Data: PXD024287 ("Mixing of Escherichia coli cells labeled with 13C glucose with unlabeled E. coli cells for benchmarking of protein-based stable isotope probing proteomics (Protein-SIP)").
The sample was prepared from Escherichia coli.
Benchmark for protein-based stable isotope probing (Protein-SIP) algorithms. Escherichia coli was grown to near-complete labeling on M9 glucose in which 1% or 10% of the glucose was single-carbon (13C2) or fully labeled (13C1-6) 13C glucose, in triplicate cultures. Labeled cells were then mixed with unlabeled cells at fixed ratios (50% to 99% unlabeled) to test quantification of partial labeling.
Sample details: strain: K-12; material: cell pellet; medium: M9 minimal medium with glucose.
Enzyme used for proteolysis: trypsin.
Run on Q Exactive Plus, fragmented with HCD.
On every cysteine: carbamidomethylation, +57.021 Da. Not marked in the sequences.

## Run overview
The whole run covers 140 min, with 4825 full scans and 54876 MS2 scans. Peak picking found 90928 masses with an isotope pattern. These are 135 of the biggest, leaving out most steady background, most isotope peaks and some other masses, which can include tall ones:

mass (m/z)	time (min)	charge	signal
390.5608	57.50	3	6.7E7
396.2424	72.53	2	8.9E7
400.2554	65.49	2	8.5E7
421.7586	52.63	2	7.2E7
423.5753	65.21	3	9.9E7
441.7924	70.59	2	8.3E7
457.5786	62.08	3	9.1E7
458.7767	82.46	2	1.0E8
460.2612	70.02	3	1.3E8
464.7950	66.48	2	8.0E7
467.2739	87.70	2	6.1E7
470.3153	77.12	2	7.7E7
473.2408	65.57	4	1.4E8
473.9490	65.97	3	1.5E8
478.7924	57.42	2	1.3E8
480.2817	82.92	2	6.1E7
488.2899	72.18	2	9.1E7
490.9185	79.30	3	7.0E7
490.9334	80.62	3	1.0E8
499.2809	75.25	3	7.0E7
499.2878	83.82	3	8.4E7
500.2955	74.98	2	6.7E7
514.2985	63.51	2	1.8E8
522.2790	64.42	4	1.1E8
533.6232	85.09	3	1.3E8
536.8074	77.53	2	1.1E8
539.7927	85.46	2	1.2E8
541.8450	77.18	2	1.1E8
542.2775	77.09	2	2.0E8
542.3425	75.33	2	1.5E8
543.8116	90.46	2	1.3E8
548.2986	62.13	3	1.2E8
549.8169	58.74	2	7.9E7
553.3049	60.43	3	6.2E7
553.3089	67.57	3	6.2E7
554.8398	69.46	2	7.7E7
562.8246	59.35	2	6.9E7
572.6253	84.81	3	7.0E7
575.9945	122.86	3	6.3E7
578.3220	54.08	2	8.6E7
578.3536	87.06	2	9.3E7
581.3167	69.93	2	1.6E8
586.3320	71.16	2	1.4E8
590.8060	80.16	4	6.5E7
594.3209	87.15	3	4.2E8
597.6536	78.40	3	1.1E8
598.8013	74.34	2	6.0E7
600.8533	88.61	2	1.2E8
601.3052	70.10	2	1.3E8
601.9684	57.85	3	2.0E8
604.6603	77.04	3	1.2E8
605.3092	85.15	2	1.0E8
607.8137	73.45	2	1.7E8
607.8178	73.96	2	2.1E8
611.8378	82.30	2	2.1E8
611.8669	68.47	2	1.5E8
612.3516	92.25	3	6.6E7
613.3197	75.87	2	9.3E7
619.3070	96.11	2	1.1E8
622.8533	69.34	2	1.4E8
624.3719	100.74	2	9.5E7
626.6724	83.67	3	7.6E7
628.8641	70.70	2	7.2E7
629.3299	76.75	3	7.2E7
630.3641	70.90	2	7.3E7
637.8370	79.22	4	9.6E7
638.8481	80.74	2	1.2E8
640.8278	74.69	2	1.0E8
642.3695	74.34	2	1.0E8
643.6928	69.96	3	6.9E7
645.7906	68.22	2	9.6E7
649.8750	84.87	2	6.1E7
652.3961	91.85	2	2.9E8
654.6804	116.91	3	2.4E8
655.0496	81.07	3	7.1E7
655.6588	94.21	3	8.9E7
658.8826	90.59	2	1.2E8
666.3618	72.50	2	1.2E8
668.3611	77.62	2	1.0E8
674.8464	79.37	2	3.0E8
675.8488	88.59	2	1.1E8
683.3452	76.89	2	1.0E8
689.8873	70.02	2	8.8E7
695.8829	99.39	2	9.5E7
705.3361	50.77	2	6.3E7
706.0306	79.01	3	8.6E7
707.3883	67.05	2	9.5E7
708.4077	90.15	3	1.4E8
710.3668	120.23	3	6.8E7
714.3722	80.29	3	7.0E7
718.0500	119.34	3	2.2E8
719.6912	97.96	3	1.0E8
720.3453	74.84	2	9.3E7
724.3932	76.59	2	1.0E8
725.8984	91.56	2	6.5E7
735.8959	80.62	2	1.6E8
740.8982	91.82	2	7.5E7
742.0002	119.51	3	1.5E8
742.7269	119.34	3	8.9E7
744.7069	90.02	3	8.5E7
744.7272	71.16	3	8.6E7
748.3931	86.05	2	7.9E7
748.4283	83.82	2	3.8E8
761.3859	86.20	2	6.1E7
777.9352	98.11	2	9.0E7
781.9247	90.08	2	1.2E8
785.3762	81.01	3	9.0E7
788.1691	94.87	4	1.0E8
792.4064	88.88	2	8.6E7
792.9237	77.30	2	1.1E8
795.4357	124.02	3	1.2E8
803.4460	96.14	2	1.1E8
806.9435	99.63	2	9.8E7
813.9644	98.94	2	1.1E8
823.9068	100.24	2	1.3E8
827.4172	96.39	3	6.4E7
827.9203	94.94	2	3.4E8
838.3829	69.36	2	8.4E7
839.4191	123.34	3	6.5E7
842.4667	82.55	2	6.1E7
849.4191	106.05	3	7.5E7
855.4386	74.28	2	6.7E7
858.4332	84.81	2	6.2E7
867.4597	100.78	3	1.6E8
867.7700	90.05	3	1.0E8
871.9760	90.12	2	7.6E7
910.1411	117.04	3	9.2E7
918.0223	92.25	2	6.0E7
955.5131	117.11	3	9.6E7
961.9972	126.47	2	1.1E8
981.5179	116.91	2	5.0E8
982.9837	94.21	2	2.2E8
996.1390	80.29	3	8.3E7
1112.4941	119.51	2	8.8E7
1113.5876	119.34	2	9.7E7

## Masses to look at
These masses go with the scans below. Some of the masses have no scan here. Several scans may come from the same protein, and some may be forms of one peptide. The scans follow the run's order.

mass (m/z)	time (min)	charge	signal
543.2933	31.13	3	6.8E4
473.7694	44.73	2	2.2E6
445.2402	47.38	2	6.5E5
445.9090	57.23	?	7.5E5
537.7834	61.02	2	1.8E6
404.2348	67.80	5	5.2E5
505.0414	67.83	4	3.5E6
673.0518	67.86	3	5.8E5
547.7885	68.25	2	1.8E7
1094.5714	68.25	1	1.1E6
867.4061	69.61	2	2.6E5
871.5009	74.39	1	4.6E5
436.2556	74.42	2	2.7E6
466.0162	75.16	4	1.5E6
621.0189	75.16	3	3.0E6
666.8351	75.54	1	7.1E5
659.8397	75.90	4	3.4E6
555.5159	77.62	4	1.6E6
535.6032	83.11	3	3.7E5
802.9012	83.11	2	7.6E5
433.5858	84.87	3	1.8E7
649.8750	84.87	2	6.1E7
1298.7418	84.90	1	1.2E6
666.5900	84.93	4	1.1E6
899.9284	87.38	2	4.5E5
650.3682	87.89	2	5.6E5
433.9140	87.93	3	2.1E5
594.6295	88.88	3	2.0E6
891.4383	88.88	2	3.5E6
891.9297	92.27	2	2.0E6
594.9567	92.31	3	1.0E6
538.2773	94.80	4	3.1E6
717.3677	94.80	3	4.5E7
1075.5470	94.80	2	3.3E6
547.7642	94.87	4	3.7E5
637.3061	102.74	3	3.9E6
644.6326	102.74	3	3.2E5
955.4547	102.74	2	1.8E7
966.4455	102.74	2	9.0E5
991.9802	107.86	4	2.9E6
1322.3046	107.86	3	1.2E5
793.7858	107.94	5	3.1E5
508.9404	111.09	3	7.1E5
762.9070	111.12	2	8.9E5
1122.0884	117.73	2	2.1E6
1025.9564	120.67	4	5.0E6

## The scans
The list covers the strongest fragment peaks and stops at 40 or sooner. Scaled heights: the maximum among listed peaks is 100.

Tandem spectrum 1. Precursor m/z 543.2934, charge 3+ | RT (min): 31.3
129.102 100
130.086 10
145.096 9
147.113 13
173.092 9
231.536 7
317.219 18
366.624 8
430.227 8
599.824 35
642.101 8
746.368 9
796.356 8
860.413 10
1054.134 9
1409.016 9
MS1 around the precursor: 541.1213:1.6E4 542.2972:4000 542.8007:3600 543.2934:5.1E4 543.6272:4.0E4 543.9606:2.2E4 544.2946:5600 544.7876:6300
Peak annotations:
y_1 +K 147.11
y_3 +GL 317.22
y_7 746.37
y_8 +N 860.41
y_11++ +PIK 599.82
b_2 +AT 173.09
b_4 +KE 430.23
y_1-H2O 129.10
y_1-NH3 130.09
a_2 145.10
Sequences that fit:
- ATKEPIKNEANN(deam)GLK [85%]
- something unlisted [15%]

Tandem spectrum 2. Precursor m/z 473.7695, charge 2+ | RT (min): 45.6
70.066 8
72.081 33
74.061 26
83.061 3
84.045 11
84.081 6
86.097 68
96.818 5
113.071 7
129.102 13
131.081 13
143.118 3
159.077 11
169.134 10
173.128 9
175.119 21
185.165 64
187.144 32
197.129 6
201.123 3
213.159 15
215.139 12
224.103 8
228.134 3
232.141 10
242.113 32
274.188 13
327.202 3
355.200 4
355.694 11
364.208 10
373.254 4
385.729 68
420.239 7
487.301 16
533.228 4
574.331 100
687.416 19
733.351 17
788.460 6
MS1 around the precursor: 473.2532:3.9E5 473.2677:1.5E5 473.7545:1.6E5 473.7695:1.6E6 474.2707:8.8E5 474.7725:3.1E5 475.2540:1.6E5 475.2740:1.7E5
Peak annotations:
y_1 +R 175.12
y_2 +V 274.19
y_3 +V 373.25
y_4 +N 487.30
y_5 +S 574.33
y_6 +I 687.42
y_7 +T 788.46
b_2 +AS 159.08
y_7-H2O++ 385.73
b_3-H2O 242.11
b_4-H2O 355.20
a_2 131.08
internal IS-CO 173.13
internal TI-CO 187.14
internal TI-H2O 197.13
internal IS 201.12
internal TI 215.14
imm(V) 72.08
imm(T) 74.06
imm(L/I) 86.10
Sequences that fit:
- ASTISNVVR [99%]

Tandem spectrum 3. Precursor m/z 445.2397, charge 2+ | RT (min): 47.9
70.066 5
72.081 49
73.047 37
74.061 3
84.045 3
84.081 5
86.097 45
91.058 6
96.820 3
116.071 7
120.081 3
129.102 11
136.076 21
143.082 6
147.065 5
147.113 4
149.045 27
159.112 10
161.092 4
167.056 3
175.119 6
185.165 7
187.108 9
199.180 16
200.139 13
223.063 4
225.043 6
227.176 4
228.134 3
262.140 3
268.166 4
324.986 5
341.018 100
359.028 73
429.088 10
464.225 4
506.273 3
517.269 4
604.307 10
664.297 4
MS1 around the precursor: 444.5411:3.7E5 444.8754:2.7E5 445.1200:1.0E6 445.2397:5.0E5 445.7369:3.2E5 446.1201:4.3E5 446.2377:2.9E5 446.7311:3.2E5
Peak annotations:
y_1 +R 175.12
y_5 517.27
y_6 +S 604.31
b_2 +VS 187.11
b_3-H2O 268.17
a_2 159.11
internal GLG 228.13
imm(V) 72.08
imm(L/I) 86.10
Sequences that fit:
- VSVSGLGDR [98%]

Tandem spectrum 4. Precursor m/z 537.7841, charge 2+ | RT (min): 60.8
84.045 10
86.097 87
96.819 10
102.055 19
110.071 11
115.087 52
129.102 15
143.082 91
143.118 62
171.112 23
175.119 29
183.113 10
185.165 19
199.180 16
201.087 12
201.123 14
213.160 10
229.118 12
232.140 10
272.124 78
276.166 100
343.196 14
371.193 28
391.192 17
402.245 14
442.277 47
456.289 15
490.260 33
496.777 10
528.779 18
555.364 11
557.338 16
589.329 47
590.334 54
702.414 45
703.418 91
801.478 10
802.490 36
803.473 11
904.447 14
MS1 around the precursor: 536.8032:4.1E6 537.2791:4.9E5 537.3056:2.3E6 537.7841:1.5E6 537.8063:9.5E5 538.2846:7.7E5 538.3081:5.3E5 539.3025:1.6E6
Peak annotations:
y_1 +R 175.12
y_2 +G 232.14
y_4 +PI 442.28
y_5 +I 555.36
y_8 +DSM(ox) 904.45
b_2 +AV 171.11
a_2 143.12
p-H2O++ 528.78
imm(L/I) 86.10
Sequences that fit:
- AVDSM(ox)IPIGR [99%]
Probably mixed in: AAEVLVVDTR [z=2] - b_2 143.08, b_3 272.12, y_2 276.17, b_4 371.19, y_3 391.19, y_4 490.26, y_5 589.33, y_6 702.41, y_7 801.48

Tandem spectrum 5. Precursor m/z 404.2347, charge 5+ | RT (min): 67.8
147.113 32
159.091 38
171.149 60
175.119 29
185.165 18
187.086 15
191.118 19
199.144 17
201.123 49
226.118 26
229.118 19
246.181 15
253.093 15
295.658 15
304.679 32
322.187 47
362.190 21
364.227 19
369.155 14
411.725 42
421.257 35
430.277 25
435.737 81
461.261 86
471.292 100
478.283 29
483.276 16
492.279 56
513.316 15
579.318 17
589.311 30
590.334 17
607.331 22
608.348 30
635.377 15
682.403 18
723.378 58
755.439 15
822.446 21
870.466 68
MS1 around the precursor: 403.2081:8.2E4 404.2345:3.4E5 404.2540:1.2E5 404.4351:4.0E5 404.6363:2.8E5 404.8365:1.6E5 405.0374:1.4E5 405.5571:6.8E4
Peak annotations:
y_1 +K 147.11
y_2 +V 246.18
y_4 +PQ 471.29
y_5 +H 608.35
y_5++ 304.68
y_6 +D 723.38
y_6++ 362.19
y_7 +V 822.45
y_7++ 411.73
y_8++ +V 461.26
b_4 513.32
b_6 +EL 755.44
b_7 +D 870.47
b_7++ 435.74
b_8++ +L 492.28
b_8-H2O++ 483.28
internal VV-CO 171.15
internal VV 199.14
internal LD-CO 201.12
internal PQ 226.12
internal LD 229.12
internal DH 253.09
Sequences that fit:
- RKLDELDLIVVDHPQVK [99%]

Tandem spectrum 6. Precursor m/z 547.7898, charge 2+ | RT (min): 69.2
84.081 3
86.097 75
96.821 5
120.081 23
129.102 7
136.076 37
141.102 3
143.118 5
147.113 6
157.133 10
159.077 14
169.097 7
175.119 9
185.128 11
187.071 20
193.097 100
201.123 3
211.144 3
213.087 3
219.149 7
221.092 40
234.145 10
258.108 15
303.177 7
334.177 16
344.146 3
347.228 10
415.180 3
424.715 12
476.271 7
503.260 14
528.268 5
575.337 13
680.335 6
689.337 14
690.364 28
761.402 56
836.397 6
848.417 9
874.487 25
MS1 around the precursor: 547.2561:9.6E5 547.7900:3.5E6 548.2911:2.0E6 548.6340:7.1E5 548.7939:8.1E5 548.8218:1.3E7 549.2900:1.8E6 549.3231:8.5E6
Peak annotations:
y_1 +K 147.11
y_2 +S 234.15
y_3 +L 347.23
y_4 +E 476.27
y_5 +V 575.34
y_6 +D 690.36
y_7 +A 761.40
y_8 +L 874.49
b_2 +GY 221.09
b_3 +L 334.18
y_1-H2O 129.10
a_2 193.10
internal LA-CO 157.13
internal AD-CO 159.08
internal LA 185.13
internal AD 187.07
internal LS 201.12
internal DVE 344.15
internal ADVE 415.18
imm(K-NH3) 84.08
imm(L/I) 86.10
imm(Y) 136.08
Sequences that fit:
- GYLADVELSK [99%]

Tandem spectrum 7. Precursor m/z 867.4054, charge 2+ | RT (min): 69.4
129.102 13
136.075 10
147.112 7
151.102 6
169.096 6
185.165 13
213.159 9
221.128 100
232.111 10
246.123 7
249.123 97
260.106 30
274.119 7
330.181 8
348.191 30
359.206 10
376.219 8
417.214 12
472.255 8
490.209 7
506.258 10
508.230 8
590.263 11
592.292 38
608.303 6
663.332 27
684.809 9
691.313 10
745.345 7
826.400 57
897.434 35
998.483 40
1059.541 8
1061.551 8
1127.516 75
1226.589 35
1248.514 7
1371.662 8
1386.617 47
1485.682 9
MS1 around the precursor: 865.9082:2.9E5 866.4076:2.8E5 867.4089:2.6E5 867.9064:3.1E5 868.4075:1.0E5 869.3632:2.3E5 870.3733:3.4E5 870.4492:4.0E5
Peak annotations:
y_1 +K 147.11
y_3 +TQ 376.22
y_5 +SE 592.29
y_6 +A 663.33
y_7 +Y 826.40
y_8 +A 897.43
y_9 +T 998.48
y_10 +E 1127.52
y_11 +V 1226.59
y_12 +C 1386.62
y_13 +V 1485.68
b_2 +TF 249.12
b_3 +V 348.19
b_4 +C 508.23
y_1-H2O 129.10
y_12-H2O++ 684.81
b_3-H2O 330.18
b_4-H2O 490.21
a_2 221.13
internal VC-CO 232.11
internal VC 260.11
imm(Y) 136.08
Sequences that fit:
- TFVCVETAYASETQK [99%]

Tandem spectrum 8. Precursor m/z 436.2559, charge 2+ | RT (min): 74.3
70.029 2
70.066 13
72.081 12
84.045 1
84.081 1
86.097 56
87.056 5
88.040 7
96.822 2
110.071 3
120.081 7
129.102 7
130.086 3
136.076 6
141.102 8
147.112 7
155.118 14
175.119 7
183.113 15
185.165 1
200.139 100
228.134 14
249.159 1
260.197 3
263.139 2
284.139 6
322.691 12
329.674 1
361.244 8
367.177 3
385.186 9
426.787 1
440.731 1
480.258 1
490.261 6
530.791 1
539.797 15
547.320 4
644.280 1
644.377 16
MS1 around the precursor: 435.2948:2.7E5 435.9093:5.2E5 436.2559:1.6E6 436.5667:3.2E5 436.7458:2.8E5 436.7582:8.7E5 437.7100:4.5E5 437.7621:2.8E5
Peak annotations:
y_1 +K 147.11
y_2 +L 260.20
y_3 +T 361.24
y_4 +W 547.32
y_5 +P 644.38
y_5++ 322.69
b_2 +NL 228.13
y_1-H2O 129.10
y_1-NH3 130.09
a_1 87.06
a_2 200.14
internal PW 284.14
internal PWT-H2O 367.18
internal PWT 385.19
imm(P) 70.07
imm(K-NH3) 84.08
imm(L/I) 86.10
Sequences that fit:
- NLPWTLK [99%]

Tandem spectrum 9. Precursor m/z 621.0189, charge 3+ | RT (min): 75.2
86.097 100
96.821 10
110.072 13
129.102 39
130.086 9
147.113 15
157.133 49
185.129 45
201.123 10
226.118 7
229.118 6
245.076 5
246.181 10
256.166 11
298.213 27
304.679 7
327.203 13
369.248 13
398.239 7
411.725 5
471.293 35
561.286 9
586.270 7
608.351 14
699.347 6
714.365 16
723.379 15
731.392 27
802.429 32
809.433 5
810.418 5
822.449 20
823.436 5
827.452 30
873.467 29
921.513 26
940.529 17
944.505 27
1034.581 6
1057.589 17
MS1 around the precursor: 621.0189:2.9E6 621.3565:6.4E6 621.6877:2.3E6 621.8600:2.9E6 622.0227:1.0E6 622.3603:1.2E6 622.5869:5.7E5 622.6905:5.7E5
Relative to scan 5, the neutral mass is about 156.10 Da lighter. The peaks in common include that scan's y_1, y_2, y_4, y_5, y_5++, y_6, y_7 and y_7++. Shifted by that mass: that scan's b_7 to 714.37 (b_6 here).
Peak annotations:
y_1 +K 147.11
y_2 +V 246.18
y_4 +PQ 471.29
y_5 +H 608.35
y_5++ 304.68
y_6 +D 723.38
y_7 +V 822.45
y_7++ 411.73
y_8 +V 921.51
b_6 714.37
b_7 +L 827.45
b_8 +I 940.53
y_1-H2O 129.10
y_1-NH3 130.09
b_7-H2O 809.43
b_7-NH3 810.42
internal LD-CO 201.12
internal PQ 226.12
internal LD 229.12
internal DE 245.08
imm(L/I) 86.10
imm(H) 110.07
Sequences that fit:
- KLDELDLIVVDHPQVK [99%]
Probably mixed in: AILAAAGIAEDVK [z=2] - b_2 185.13, b_3 298.21, b_4 369.25, y_5 561.29, y_7 731.39, y_8 802.43, y_9 873.47, y_10 944.51, y_11 1057.59

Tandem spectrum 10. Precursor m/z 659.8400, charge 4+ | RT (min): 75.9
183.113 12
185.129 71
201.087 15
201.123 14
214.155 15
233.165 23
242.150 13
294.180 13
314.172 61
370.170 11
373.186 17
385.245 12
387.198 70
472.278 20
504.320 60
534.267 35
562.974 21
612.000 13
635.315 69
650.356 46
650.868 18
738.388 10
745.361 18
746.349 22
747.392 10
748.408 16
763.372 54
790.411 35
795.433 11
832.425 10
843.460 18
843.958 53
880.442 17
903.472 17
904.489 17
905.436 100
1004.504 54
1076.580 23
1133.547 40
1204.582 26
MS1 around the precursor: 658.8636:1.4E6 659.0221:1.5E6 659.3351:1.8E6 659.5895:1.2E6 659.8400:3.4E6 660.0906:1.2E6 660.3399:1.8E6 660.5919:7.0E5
Peak annotations:
y_3 +PDR 387.20
y_4 +F 534.27
y_5 +T 635.32
y_6 +Q 763.37
y_13++ 738.39
b_7 832.43
b_8 +A 903.47
b_16++ 880.44
y_3-NH3 370.17
y_6-H2O 745.36
y_6-NH3 746.35
y_6-H2O++ 373.19
a_2 233.17
Sequences that fit:
- FIDKVNDAKENVLTDGIQTFPDR with an M+1 precursor [85%]
- something unlisted [15%]
Probably mixed in: IAEVDGNDPLFK [z=2] - b_2 185.13, y_2 294.18, b_3 314.17, y_4 504.32, y_7 790.41, y_8 905.44, y_9 1004.50, y_10 1133.55, y_11 1204.58

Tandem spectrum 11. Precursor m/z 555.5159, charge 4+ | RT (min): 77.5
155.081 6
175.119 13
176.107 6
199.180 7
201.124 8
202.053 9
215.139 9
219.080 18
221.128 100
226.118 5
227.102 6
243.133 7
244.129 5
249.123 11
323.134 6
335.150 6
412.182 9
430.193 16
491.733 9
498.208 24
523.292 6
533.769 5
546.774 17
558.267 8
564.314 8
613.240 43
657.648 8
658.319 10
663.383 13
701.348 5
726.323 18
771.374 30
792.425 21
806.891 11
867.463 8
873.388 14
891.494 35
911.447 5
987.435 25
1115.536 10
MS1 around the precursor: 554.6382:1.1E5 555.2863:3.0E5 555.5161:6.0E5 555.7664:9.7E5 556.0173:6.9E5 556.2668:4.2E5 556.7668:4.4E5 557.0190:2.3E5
Peak annotations:
y_1 +R 175.12
y_2 +C 335.15
y_3 +Y 498.21
y_4 +D 613.24
y_5 +L 726.32
y_6 +F 873.39
y_7 +N 987.44
y_8 +K 1115.54
y_8++ 558.27
y_10++ +TV 658.32
y_12++ +PE 771.37
y_13++ +A 806.89
y_16+++ +DDK 657.65
b_2 +TF 249.12
a_2 221.13
internal TV 201.12
internal PE 227.10
internal DK 244.13
internal DDKA 430.19
Sequences that fit:
- TFDDKAPETVKNFLDYCR [99%]

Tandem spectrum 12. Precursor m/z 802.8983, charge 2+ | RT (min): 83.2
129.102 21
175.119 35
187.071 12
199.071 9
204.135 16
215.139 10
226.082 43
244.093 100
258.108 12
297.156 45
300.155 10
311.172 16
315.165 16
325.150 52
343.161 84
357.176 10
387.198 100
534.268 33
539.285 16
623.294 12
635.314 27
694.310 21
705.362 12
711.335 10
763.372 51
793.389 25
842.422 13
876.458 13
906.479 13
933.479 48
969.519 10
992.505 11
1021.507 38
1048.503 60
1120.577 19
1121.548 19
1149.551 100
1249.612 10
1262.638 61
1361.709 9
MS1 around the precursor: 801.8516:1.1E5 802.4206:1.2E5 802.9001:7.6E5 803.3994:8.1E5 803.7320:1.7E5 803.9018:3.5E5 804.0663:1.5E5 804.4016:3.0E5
Peak annotations:
y_1 +R 175.12
y_3 +PD 387.20
y_4 +F 534.27
y_5 +T 635.31
y_6 +Q 763.37
y_7 +I 876.46
y_8 +G 933.48
y_9 +D 1048.50
y_10 +T 1149.55
y_11 +L 1262.64
y_12 +V 1361.71
b_2 +EN 244.09
b_3 +V 343.16
b_8 842.42
b_2-H2O 226.08
b_3-H2O 325.15
b_5-H2O 539.29
b_7-H2O 711.34
a_3 315.17
internal LT 215.14
Sequences that fit:
- ENVLTDGIQTFPDR [99%]
Probably mixed in: DALGQVDIVANYNGR [z=2] - b_2 187.07, b_3 300.16, b_4 357.18, y_5 623.29, y_7 793.39, y_8 906.48, y_9 1021.51, y_10 1120.58

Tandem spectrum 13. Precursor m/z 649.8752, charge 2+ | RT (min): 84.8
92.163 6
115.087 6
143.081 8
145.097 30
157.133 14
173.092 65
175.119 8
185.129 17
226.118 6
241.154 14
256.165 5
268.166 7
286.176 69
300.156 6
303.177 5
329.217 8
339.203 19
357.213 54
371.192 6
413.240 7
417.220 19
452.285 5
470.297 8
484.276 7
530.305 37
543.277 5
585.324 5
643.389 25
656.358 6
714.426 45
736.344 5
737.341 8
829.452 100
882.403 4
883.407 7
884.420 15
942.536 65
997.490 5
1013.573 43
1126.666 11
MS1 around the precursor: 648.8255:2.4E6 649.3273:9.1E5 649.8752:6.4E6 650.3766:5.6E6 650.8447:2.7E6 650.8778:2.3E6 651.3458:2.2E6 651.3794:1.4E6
Peak annotations:
y_1 +R 175.12
y_2 +Q 303.18
y_3 +N 417.22
y_4 +I 530.31
y_5 +I 643.39
y_6 +A 714.43
y_7 +D 829.45
y_8 +I 942.54
y_9 +A 1013.57
y_10 +L 1126.67
b_2 +TA 173.09
b_3 +L 286.18
b_4 +A 357.21
b_5 +I 470.30
b_6 +D 585.32
b_7 +A 656.36
b_3-H2O 268.17
b_4-H2O 339.20
b_5-H2O 452.29
a_2 145.10
a_4 329.22
internal AL-CO 157.13
internal AL 185.13
internal ALA 256.17
internal AID 300.16
internal AIDA 371.19
internal LAID 413.24
Sequences that fit:
- TALAIDAIINQR [99%]

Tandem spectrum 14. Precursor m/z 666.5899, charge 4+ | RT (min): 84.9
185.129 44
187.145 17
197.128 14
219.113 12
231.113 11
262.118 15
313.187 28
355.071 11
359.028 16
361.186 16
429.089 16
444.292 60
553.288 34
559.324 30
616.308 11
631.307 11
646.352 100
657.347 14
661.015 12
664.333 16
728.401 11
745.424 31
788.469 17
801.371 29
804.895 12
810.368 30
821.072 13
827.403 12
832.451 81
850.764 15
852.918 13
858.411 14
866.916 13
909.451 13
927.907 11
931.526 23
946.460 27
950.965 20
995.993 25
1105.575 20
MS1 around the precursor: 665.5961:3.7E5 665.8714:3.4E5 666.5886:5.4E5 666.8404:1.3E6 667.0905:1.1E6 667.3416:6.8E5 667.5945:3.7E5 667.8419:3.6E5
Peak annotations:
y_4 444.29
y_5 +D 559.32
y_6 +S 646.35
y_7 +V 745.42
y_8 +S 832.45
y_9 +V 931.53
y_18++ 946.46
y_18+++ 631.31
y_19++ +V 995.99
y_19+++ 664.33
y_24+++ 850.76
b_2 +IA 185.13
b_3 +Q 313.19
b_15++ 810.37
b_16++ +I 866.92
y_7-NH3 728.40
b_15-H2O++ 801.37
b_16-NH3++ 858.41
b_18-H2O++ 950.97
internal FN 262.12
internal FNV 361.19
Sequences that fit:
- IAQFNVVSEAHNEGTIVSVSDGVIR with a sodium ion in place of a proton (+21.982 Da) (unlocalised) [90%]

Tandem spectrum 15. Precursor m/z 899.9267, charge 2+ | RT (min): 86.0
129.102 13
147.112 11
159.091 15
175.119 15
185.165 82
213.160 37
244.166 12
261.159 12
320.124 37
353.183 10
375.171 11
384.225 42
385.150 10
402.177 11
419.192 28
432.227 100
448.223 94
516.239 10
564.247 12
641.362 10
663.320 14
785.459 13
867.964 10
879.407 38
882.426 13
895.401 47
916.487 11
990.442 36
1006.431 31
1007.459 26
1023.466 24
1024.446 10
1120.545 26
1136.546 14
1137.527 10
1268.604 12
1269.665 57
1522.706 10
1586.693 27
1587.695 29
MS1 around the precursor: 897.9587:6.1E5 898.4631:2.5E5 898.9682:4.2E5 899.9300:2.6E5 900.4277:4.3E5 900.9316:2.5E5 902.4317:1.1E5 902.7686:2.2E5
Peak annotations:
y_1 +K 147.11
y_4 +PGM(ox) 448.22
y_9 895.40
y_10 +Q 1023.47
y_11 +I 1136.55
y_15 1586.69
b_2 +VI 213.16
b_6 663.32
y_1-H2O 129.10
y_4-CH4SO 384.23
y_10-NH3 1006.43
y_15-CH4SO 1522.71
a_2 185.17
internal N(deam)GF 320.12
y_15 isotope 1587.70
Sequences that fit:
- VIN(deam)GFMIQGGGFEPGM(ox)K [35%]
- something unlisted [65%]

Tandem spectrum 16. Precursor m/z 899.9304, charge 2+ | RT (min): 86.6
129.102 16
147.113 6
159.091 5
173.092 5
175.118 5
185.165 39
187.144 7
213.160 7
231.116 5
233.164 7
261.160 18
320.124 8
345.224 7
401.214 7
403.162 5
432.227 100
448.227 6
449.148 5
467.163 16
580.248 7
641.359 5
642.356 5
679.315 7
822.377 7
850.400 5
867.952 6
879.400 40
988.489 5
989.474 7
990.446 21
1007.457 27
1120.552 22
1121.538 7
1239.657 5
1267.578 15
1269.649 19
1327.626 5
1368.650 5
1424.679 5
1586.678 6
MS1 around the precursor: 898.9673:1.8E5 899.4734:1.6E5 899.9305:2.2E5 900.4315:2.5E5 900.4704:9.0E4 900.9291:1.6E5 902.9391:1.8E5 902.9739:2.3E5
Peak annotations:
y_1 +K 147.11
y_4 +PGM 432.23
y_8 822.38
y_9 +G 879.40
y_10 +Q 1007.46
y_11 +I 1120.55
y_12 +M(ox) 1267.58
y_15 +N(deam)GF 1586.68
y_16++ +I 850.40
b_2 +VI 213.16
b_6 679.32
y_1-H2O 129.10
y_10-NH3 990.45
a_2 185.17
internal N(deam)GF 320.12
Sequences that fit:
- VIN(deam)GFM(ox)IQGGGFEPGMK [95%]

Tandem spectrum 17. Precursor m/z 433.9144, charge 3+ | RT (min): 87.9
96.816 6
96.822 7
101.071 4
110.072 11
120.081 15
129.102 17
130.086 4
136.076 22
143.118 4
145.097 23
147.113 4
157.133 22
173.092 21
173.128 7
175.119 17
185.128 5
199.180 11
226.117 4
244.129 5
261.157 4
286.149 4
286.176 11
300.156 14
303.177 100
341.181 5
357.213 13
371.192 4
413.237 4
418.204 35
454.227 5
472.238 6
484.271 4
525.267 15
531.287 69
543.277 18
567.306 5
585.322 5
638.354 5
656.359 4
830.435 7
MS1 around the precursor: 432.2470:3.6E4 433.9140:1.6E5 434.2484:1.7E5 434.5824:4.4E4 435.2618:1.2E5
Against scan 13, the neutral mass is about 0.99 Da heavier. Shared peaks include that scan's b_2, b_3, b_4, b_6, b_7, y_1 and y_2. Shifted by that mass: scan 13's y_3 to 418.20, y_4 to 531.29, y_7 to 830.44.
Peak annotations:
y_1 +R 175.12
y_2 +Q 303.18
y_3 +N(deam) 418.20
y_4 +I 531.29
y_7 +DAI 830.44
b_2 +TA 173.09
b_3 +L 286.18
b_4 +A 357.21
b_6 +ID 585.32
b_7 +A 656.36
y_2-NH3 286.15
b_7-H2O 638.35
a_2 145.10
internal AL-CO 157.13
internal AL 185.13
internal AID 300.16
internal AIDA 371.19
internal LAID 413.24
imm(Q) 101.07
Sequences that fit:
- TALAIDAIIN(deam)QR [99%]

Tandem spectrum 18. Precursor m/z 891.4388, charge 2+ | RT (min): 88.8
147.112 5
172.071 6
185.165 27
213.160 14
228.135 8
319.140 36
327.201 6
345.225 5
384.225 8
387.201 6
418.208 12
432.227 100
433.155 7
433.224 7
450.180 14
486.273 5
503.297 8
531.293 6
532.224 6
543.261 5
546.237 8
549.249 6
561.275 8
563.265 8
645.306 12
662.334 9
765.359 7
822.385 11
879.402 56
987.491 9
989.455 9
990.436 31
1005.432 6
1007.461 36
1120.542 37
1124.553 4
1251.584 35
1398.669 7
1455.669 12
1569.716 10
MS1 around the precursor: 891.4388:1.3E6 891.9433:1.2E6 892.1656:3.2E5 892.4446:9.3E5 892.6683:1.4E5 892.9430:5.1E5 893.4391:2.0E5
Against scan 16, the neutral mass is about 16.98 Da lighter. Recurring here: that scan's b_2, y_1, y_4, y_8, y_9, y_10 and y_11. Moved by the same mass: that scan's b_6 to 662.33, y_15 to 1569.72.
Peak annotations:
y_1 +K 147.11
y_4 +PGM 432.23
y_5 +E 561.28
y_7 +GF 765.36
y_8 +G 822.39
y_9 +G 879.40
y_10 +Q 1007.46
y_11 +I 1120.54
y_12 +M 1251.58
y_13 +F 1398.67
y_14 +G 1455.67
y_15 +N 1569.72
b_2 +VI 213.16
b_3 +N 327.20
b_4 +G 384.23
b_5 +F 531.29
b_6 +M 662.33
y_5-H2O 543.26
y_10-H2O 989.46
y_10-NH3 990.44
b_6-NH3 645.31
a_2 185.17
a_5 503.30
internal NG 172.07
internal IN 228.14
internal NGF 319.14
internal NGFM 450.18
Sequences that fit:
- VINGFMIQGGGFEPGMK [99%]

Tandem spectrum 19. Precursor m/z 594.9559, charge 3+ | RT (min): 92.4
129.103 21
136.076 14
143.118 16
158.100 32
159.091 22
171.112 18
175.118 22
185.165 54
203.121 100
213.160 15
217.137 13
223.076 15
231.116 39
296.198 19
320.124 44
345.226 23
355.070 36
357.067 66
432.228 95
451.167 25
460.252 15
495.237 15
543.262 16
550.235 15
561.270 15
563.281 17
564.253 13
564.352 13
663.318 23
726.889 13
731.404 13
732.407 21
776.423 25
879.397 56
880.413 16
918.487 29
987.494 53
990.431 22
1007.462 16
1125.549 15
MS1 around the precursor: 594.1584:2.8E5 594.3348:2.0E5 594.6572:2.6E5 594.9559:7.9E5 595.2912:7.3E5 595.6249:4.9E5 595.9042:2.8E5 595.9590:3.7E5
Against scan 18, the neutral mass is about 0.98 Da heavier. The peaks in common include scan 18's b_2, y_4, y_5, y_9 and y_10. Shifted by that mass: that scan's b_6 to 663.32.
Peak annotations:
y_4 432.23
y_5 +E 561.27
y_9 879.40
y_10 +Q 1007.46
b_2 +VI 213.16
b_6 663.32
y_1-H2O 129.10
y_5-H2O 543.26
y_10-NH3 990.43
a_2 185.17
internal N(deam)GF 320.12
internal N(deam)GFM 451.17
Sequences that fit:
- VIN(deam)GFMIQGGGFEPGMK [85%]
- something unlisted [15%]

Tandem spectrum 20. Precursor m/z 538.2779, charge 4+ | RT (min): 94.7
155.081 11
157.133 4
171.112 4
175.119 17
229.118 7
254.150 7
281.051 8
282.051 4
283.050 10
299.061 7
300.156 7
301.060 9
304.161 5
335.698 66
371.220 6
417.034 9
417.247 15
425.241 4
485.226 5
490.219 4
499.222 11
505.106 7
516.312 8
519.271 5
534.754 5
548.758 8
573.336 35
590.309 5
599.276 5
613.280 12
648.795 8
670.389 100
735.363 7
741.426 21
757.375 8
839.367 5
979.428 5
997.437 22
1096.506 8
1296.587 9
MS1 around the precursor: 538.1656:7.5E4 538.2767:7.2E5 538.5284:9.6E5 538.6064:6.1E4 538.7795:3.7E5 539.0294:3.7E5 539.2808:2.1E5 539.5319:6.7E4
Peak annotations:
y_1 +R 175.12
y_2 +E 304.16
y_3 +I 417.25
y_4 +V 516.31
y_5 +G 573.34
y_6 +P 670.39
y_6++ 335.70
y_7 +A 741.43
y_7++ 371.22
b_2 +GP 155.08
b_8 839.37
b_10 +SA 997.44
b_10++ 499.22
b_11 +V 1096.51
b_11++ 548.76
b_12++ +E 613.28
b_13 +A 1296.59
b_13++ 648.80
b_10-H2O 979.43
b_10-H2O++ 490.22
internal AV 171.11
internal LD 229.12
internal PGV 254.15
internal AVE 300.16
Sequences that fit:
- GPLDHDGFSAVEAIAPGVIER [99%]

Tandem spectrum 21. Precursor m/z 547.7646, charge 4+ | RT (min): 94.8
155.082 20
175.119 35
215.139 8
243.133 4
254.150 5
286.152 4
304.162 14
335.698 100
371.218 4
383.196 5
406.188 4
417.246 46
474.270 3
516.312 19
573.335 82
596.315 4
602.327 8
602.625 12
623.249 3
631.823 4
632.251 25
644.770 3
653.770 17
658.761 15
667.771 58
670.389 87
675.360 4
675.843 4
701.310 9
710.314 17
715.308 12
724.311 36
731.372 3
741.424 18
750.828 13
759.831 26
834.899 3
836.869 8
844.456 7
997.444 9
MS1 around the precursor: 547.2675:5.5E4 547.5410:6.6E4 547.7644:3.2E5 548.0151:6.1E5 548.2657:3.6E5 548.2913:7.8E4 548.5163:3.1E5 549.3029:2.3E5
Compared with scan 20, this peptide measures about 37.95 Da heavier. Shared peaks include that scan's y_2, y_3, y_4, y_5, y_6, y_6++, y_7 and y_7++. Shifted by that mass, divided by the ion's charge: that scan's b_12++ to 632.25, b_13++ to 667.77.
Peak annotations:
y_1 +R 175.12
y_2 +E 304.16
y_3 +I 417.25
y_4 +V 516.31
y_5 +G 573.34
y_6 +P 670.39
y_6++ 335.70
y_7 +A 741.42
y_7++ 371.22
y_12++ 631.82
y_16++ 834.90
y_17+++ +H 602.63
b_2 +GP 155.08
b_4 +LD 383.20
b_10 997.44
b_12++ +VE(ca) 632.25
b_13++ +A 667.77
b_14++ +I 724.31
b_15++ +A 759.83
b_17++ +PG 836.87
y_2-H2O 286.15
b_12-H2O++ 623.25
b_13-H2O++ 658.76
b_14-H2O++ 715.31
b_15-H2O++ 750.83
internal IE-CO 215.14
internal IE 243.13
internal PGV 254.15
Sequences that fit:
- GPLDHDGFSAVEAIAPGVIER, carrying a calcium ion in place of two protons (+37.947 Da) at an undetermined site [90%]

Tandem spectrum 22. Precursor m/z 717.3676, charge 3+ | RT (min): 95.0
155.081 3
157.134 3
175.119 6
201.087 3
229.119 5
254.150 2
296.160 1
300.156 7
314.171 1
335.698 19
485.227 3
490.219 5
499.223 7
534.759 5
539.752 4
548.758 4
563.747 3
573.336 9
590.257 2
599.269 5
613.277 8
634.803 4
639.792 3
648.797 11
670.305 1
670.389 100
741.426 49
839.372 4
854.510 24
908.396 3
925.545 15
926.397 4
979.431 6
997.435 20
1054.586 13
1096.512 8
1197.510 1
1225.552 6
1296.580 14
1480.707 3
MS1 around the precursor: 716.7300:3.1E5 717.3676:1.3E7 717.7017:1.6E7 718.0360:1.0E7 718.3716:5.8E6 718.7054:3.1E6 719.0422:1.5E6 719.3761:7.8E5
The same neutral mass as scan 20, at another charge and at about the same time. Recurring here: that scan's b_12++, b_13, b_13++, y_1, y_5, y_6, y_6++ and y_7.
Peak annotations:
y_1 +R 175.12
y_5 573.34
y_6 +P 670.39
y_6++ 335.70
y_7 +A 741.43
y_8 +I 854.51
y_9 +A 925.55
y_10 +E 1054.59
b_2 +GP 155.08
b_8 839.37
b_9 +S 926.40
b_10 +A 997.44
b_10++ 499.22
b_11 +V 1096.51
b_11++ 548.76
b_12 +E 1225.55
b_12++ 613.28
b_13 +A 1296.58
b_13++ 648.80
b_15 +IA 1480.71
b_9-H2O 908.40
b_10-H2O 979.43
b_10-H2O++ 490.22
b_11-H2O++ 539.75
b_13-H2O++ 639.79
internal EA 201.09
internal LD 229.12
internal PGV 254.15
internal EAI-H2O 296.16
internal AVE 300.16
internal EAI 314.17
Sequences that fit:
- GPLDHDGFSAVEAIAPGVIER [99%]

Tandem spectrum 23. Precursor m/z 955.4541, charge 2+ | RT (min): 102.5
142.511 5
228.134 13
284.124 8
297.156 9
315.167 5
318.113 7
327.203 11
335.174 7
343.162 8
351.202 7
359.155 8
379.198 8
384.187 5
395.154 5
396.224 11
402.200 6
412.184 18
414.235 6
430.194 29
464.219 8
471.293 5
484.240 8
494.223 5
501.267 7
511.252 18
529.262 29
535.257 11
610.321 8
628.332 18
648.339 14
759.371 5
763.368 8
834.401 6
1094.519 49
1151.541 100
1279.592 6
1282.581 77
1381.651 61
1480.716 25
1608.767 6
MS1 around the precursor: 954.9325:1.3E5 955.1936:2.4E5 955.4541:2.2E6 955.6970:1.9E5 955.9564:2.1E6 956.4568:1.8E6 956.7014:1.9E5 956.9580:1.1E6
Peak annotations:
y_3 +GMK 335.17
y_4 +E 464.22
y_5 +A 535.26
y_6 +L 648.34
y_7 +D 763.37
y_8 +A 834.40
y_10 +PY 1094.52
y_11 +G 1151.54
y_12 +M 1282.58
y_13 +V 1381.65
y_14 +V 1480.72
y_16 +GA 1608.77
b_4 359.16
b_5 +A 430.19
b_6 +V 529.26
b_7 +V 628.33
b_8 +M 759.37
b_3-H2O 284.12
b_5-H2O 412.18
b_6-H2O 511.25
b_7-H2O 610.32
a_5 402.20
a_6 501.27
internal VGA 228.13
internal SVGA 315.17
internal EGM 318.11
internal VGAV 327.20
Sequences that fit:
- DSVGAVVMGPYADLAEGMK [99%]

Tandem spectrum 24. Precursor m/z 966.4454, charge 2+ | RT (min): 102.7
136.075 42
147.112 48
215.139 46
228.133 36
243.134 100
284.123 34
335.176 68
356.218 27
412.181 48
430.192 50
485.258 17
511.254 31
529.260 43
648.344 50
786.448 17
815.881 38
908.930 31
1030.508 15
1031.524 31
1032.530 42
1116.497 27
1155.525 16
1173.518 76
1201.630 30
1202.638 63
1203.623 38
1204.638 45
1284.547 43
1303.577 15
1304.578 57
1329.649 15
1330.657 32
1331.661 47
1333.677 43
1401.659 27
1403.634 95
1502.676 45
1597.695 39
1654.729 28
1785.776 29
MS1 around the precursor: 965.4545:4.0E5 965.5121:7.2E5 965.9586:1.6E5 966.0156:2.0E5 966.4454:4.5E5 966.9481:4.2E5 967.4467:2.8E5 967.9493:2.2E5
Against scan 23, this peptide measures about 21.98 Da heavier. Shared peaks include that scan's b_5, b_6, y_3 and y_6. Shifted by that mass: that scan's y_10 to 1116.50, y_11 to 1173.52, y_13 to 1403.63, y_14 to 1502.68.
Peak annotations:
y_1 +K 147.11
y_3 +GM 335.18
y_6 +LAE 648.34
y_10 1116.50
y_11 +G 1173.52
y_13 +VM 1403.63
y_14 +V 1502.68
y_16++ +GA 815.88
y_18++ +SV 908.93
b_5 430.19
b_6 +V 529.26
b_13 1284.55
b_16 +LAE 1597.70
b_17 +G 1654.73
b_18 +M 1785.78
b_3-H2O 284.12
b_5-H2O 412.18
b_6-H2O 511.25
internal VGA 228.13
imm(Y) 136.08
Sequences that fit:
- DSVGAVVMGPYADLAEGMK with a sodium ion in place of a proton (+21.982 Da) (unlocalised) [90%]

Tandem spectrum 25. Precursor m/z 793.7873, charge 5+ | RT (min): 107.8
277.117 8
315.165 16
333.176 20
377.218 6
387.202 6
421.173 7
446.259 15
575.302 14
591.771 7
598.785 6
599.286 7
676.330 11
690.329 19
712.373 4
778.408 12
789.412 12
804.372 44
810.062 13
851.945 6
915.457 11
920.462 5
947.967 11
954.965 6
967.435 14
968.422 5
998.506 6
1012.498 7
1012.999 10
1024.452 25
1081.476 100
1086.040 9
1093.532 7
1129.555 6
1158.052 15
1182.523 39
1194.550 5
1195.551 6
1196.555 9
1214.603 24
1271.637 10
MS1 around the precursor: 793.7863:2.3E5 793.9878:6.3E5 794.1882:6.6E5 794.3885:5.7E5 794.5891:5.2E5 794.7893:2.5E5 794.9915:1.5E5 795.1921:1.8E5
Peak annotations:
y_3 +EGK 333.18
y_4 +I 446.26
y_5 +E 575.30
y_6 +D 690.33
y_7 +N 804.37
y_8 +Y 967.44
y_9 +G 1024.45
y_10 +G 1081.48
y_11 +T 1182.52
y_11++ 591.77
b_7 676.33
b_8 +L 789.41
b_17++ 915.46
b_20++ +PLM 1086.04
b_22++ +QE 1214.60
b_22+++ 810.06
y_3-H2O 315.17
b_4-H2O 387.20
internal FE 277.12
internal GSFE 421.17
internal PLMQE 599.29
internal PLMQEI 712.37
Sequences that fit:
- IGSFEAALLAYVDRDHAPLMQEINQTGGYNDEIEGK [90%]

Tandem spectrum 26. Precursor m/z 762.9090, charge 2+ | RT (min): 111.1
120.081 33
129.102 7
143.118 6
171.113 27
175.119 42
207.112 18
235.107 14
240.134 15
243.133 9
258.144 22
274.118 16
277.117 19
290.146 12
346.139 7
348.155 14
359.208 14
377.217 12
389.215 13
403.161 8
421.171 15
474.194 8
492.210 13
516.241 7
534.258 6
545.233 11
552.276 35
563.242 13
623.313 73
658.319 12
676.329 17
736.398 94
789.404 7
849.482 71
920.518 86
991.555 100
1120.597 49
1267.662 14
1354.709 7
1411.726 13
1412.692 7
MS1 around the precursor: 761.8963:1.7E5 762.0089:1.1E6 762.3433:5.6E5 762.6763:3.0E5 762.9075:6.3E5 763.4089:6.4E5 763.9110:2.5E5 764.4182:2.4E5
Peak annotations:
y_1 +R 175.12
y_2 +D 290.15
y_3 +V 389.22
y_4 +Y 552.28
y_5 +A 623.31
y_6 +L 736.40
y_7 +L 849.48
y_8 +A 920.52
y_9 +A 991.56
y_10 +E 1120.60
y_11 +F 1267.66
y_12 +S 1354.71
y_13 +G 1411.73
b_2 +IG 171.11
b_3 +S 258.14
b_5 +FE 534.26
b_7 +AA 676.33
b_3-H2O 240.13
b_5-H2O 516.24
b_7-H2O 658.32
a_2 143.12
internal SF-CO 207.11
internal SF 235.11
internal FE 277.12
internal FEA 348.16
internal GSFE 421.17
imm(F) 120.08
Sequences that fit:
- IGSFEAALLAYVDR [99%]

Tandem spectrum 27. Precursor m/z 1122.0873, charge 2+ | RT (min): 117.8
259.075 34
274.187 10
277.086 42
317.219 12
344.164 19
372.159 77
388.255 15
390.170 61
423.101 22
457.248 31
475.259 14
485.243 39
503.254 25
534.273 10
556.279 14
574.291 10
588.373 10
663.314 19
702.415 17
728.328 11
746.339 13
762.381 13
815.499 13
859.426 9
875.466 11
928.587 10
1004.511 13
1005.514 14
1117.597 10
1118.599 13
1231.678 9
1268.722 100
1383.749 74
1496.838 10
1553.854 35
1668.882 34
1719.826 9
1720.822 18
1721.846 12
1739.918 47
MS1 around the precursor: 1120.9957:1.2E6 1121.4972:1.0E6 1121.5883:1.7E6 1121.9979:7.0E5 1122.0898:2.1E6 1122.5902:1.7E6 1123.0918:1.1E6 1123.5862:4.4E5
Peak annotations: no ion series assigned
Sequences that fit: unassigned
Part of the spectrum fits: EM(ox)LIADGIDPNELLNSLAAVK [z=2] - b_2 277.09, y_3 317.22, y_4 388.26, b_3 390.17, b_4 503.25, b_5 574.29, y_6 588.37, y_7 702.42, b_7 746.34, y_8 815.50, b_8 859.43, y_9 928.59, y_12 1268.72, y_13 1383.75, y_14 1496.84, y_15 1553.85, y_16 1668.88, y_17 1739.92

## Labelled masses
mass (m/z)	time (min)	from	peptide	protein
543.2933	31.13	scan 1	ATKEPIKNEANN(deam)GLK	ppiB
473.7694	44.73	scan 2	ASTISNVVR	atpA
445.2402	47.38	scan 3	VSVSGLGDR	yeaD
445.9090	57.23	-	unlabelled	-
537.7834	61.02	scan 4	AVDSM(ox)IPIGR	atpA
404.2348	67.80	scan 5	RKLDELDLIVVDHPQVK	yeaD
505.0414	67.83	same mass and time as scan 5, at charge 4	RKLDELDLIVVDHPQVK	yeaD
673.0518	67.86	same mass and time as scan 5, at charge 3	RKLDELDLIVVDHPQVK	yeaD
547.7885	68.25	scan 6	GYLADVELSK	atpA
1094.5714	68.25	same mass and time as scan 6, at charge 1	GYLADVELSK	atpA
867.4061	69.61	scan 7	TFVCVETAYASETQK	yeaD
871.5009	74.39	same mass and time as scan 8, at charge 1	NLPWTLK	yeaD
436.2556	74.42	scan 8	NLPWTLK	yeaD
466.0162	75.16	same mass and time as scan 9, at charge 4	KLDELDLIVVDHPQVK	yeaD
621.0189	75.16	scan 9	KLDELDLIVVDHPQVK	yeaD
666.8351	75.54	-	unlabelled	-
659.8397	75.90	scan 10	FIDKVNDAKENVLTDGIQTFPDR with an M+1 precursor	-
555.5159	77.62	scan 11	TFDDKAPETVKNFLDYCR	ppiB
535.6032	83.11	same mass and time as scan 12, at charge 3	ENVLTDGIQTFPDR	yeaD
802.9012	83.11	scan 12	ENVLTDGIQTFPDR	yeaD
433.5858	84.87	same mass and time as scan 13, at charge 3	TALAIDAIINQR	atpA
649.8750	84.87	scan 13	TALAIDAIINQR	atpA
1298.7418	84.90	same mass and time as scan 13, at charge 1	TALAIDAIINQR	atpA
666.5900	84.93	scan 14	IAQFNVVSEAHNEGTIVSVSDGVIR, carrying a sodium ion in place of a proton (+21.982 Da) at an undetermined site	atpA
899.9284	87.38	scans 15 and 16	VIN(deam)GFM(ox)IQGGGFEPGMK	ppiB
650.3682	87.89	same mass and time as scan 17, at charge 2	TALAIDAIIN(deam)QR	atpA
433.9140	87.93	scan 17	TALAIDAIIN(deam)QR	atpA
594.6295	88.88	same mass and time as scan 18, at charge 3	VINGFMIQGGGFEPGMK	ppiB
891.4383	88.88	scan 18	VINGFMIQGGGFEPGMK	ppiB
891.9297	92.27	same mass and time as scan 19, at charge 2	VIN(deam)GFMIQGGGFEPGMK	ppiB
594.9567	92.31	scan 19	VIN(deam)GFMIQGGGFEPGMK	ppiB
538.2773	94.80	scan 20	GPLDHDGFSAVEAIAPGVIER	atpA
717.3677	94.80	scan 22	GPLDHDGFSAVEAIAPGVIER	atpA
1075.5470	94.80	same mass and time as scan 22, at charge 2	GPLDHDGFSAVEAIAPGVIER	atpA
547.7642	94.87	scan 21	GPLDHDGFSAVEAIAPGVIER and a calcium ion in place of two protons (+37.947 Da), position not fixed by the fragments	atpA
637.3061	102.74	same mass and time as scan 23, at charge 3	DSVGAVVMGPYADLAEGMK	atpA
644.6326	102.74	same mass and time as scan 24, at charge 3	DSVGAVVMGPYADLAEGMK with a sodium ion in place of a proton (+21.982 Da) (unlocalised)	atpA
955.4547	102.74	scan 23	DSVGAVVMGPYADLAEGMK	atpA
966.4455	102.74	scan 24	DSVGAVVMGPYADLAEGMK, carrying a sodium ion in place of a proton (+21.982 Da) at an undetermined site	atpA
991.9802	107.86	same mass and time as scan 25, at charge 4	IGSFEAALLAYVDRDHAPLMQEINQTGGYNDEIEGK	atpA
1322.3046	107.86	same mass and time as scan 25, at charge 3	IGSFEAALLAYVDRDHAPLMQEINQTGGYNDEIEGK	atpA
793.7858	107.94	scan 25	IGSFEAALLAYVDRDHAPLMQEINQTGGYNDEIEGK	atpA
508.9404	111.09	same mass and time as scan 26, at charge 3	IGSFEAALLAYVDR	atpA
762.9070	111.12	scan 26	IGSFEAALLAYVDR	atpA
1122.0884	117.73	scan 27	unlabelled	-
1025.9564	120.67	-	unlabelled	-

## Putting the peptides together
- Scans 1, 11, 16, 18 and 19: 3 peptides of Peptidyl-prolyl cis-trans isomerase B (ppiB, P23869). These scans cover residues 15-32, 44-60 and 63-77 of its 164 residues. Scan 15 may belong here too.
- Scans 2, 4, 6, 13, 14, 17, 20, 21, 22, 23, 24, 25 and 26: 9 peptides of ATP synthase subunit alpha (atpA, P0ABB2). These scans cover residues 16-40, 69-87, 119-139, 152-161, 176-187, 202-210 and 454-499 of its 513 residues.
- Scans 3, 5, 7, 8, 9 and 12: 6 peptides of Putative glucose-6-phosphate 1-epimerase (yeaD, P39173). These scans cover residues 21-37, 100-106, 175-183, 193-206 and 262-276 of its 294 residues.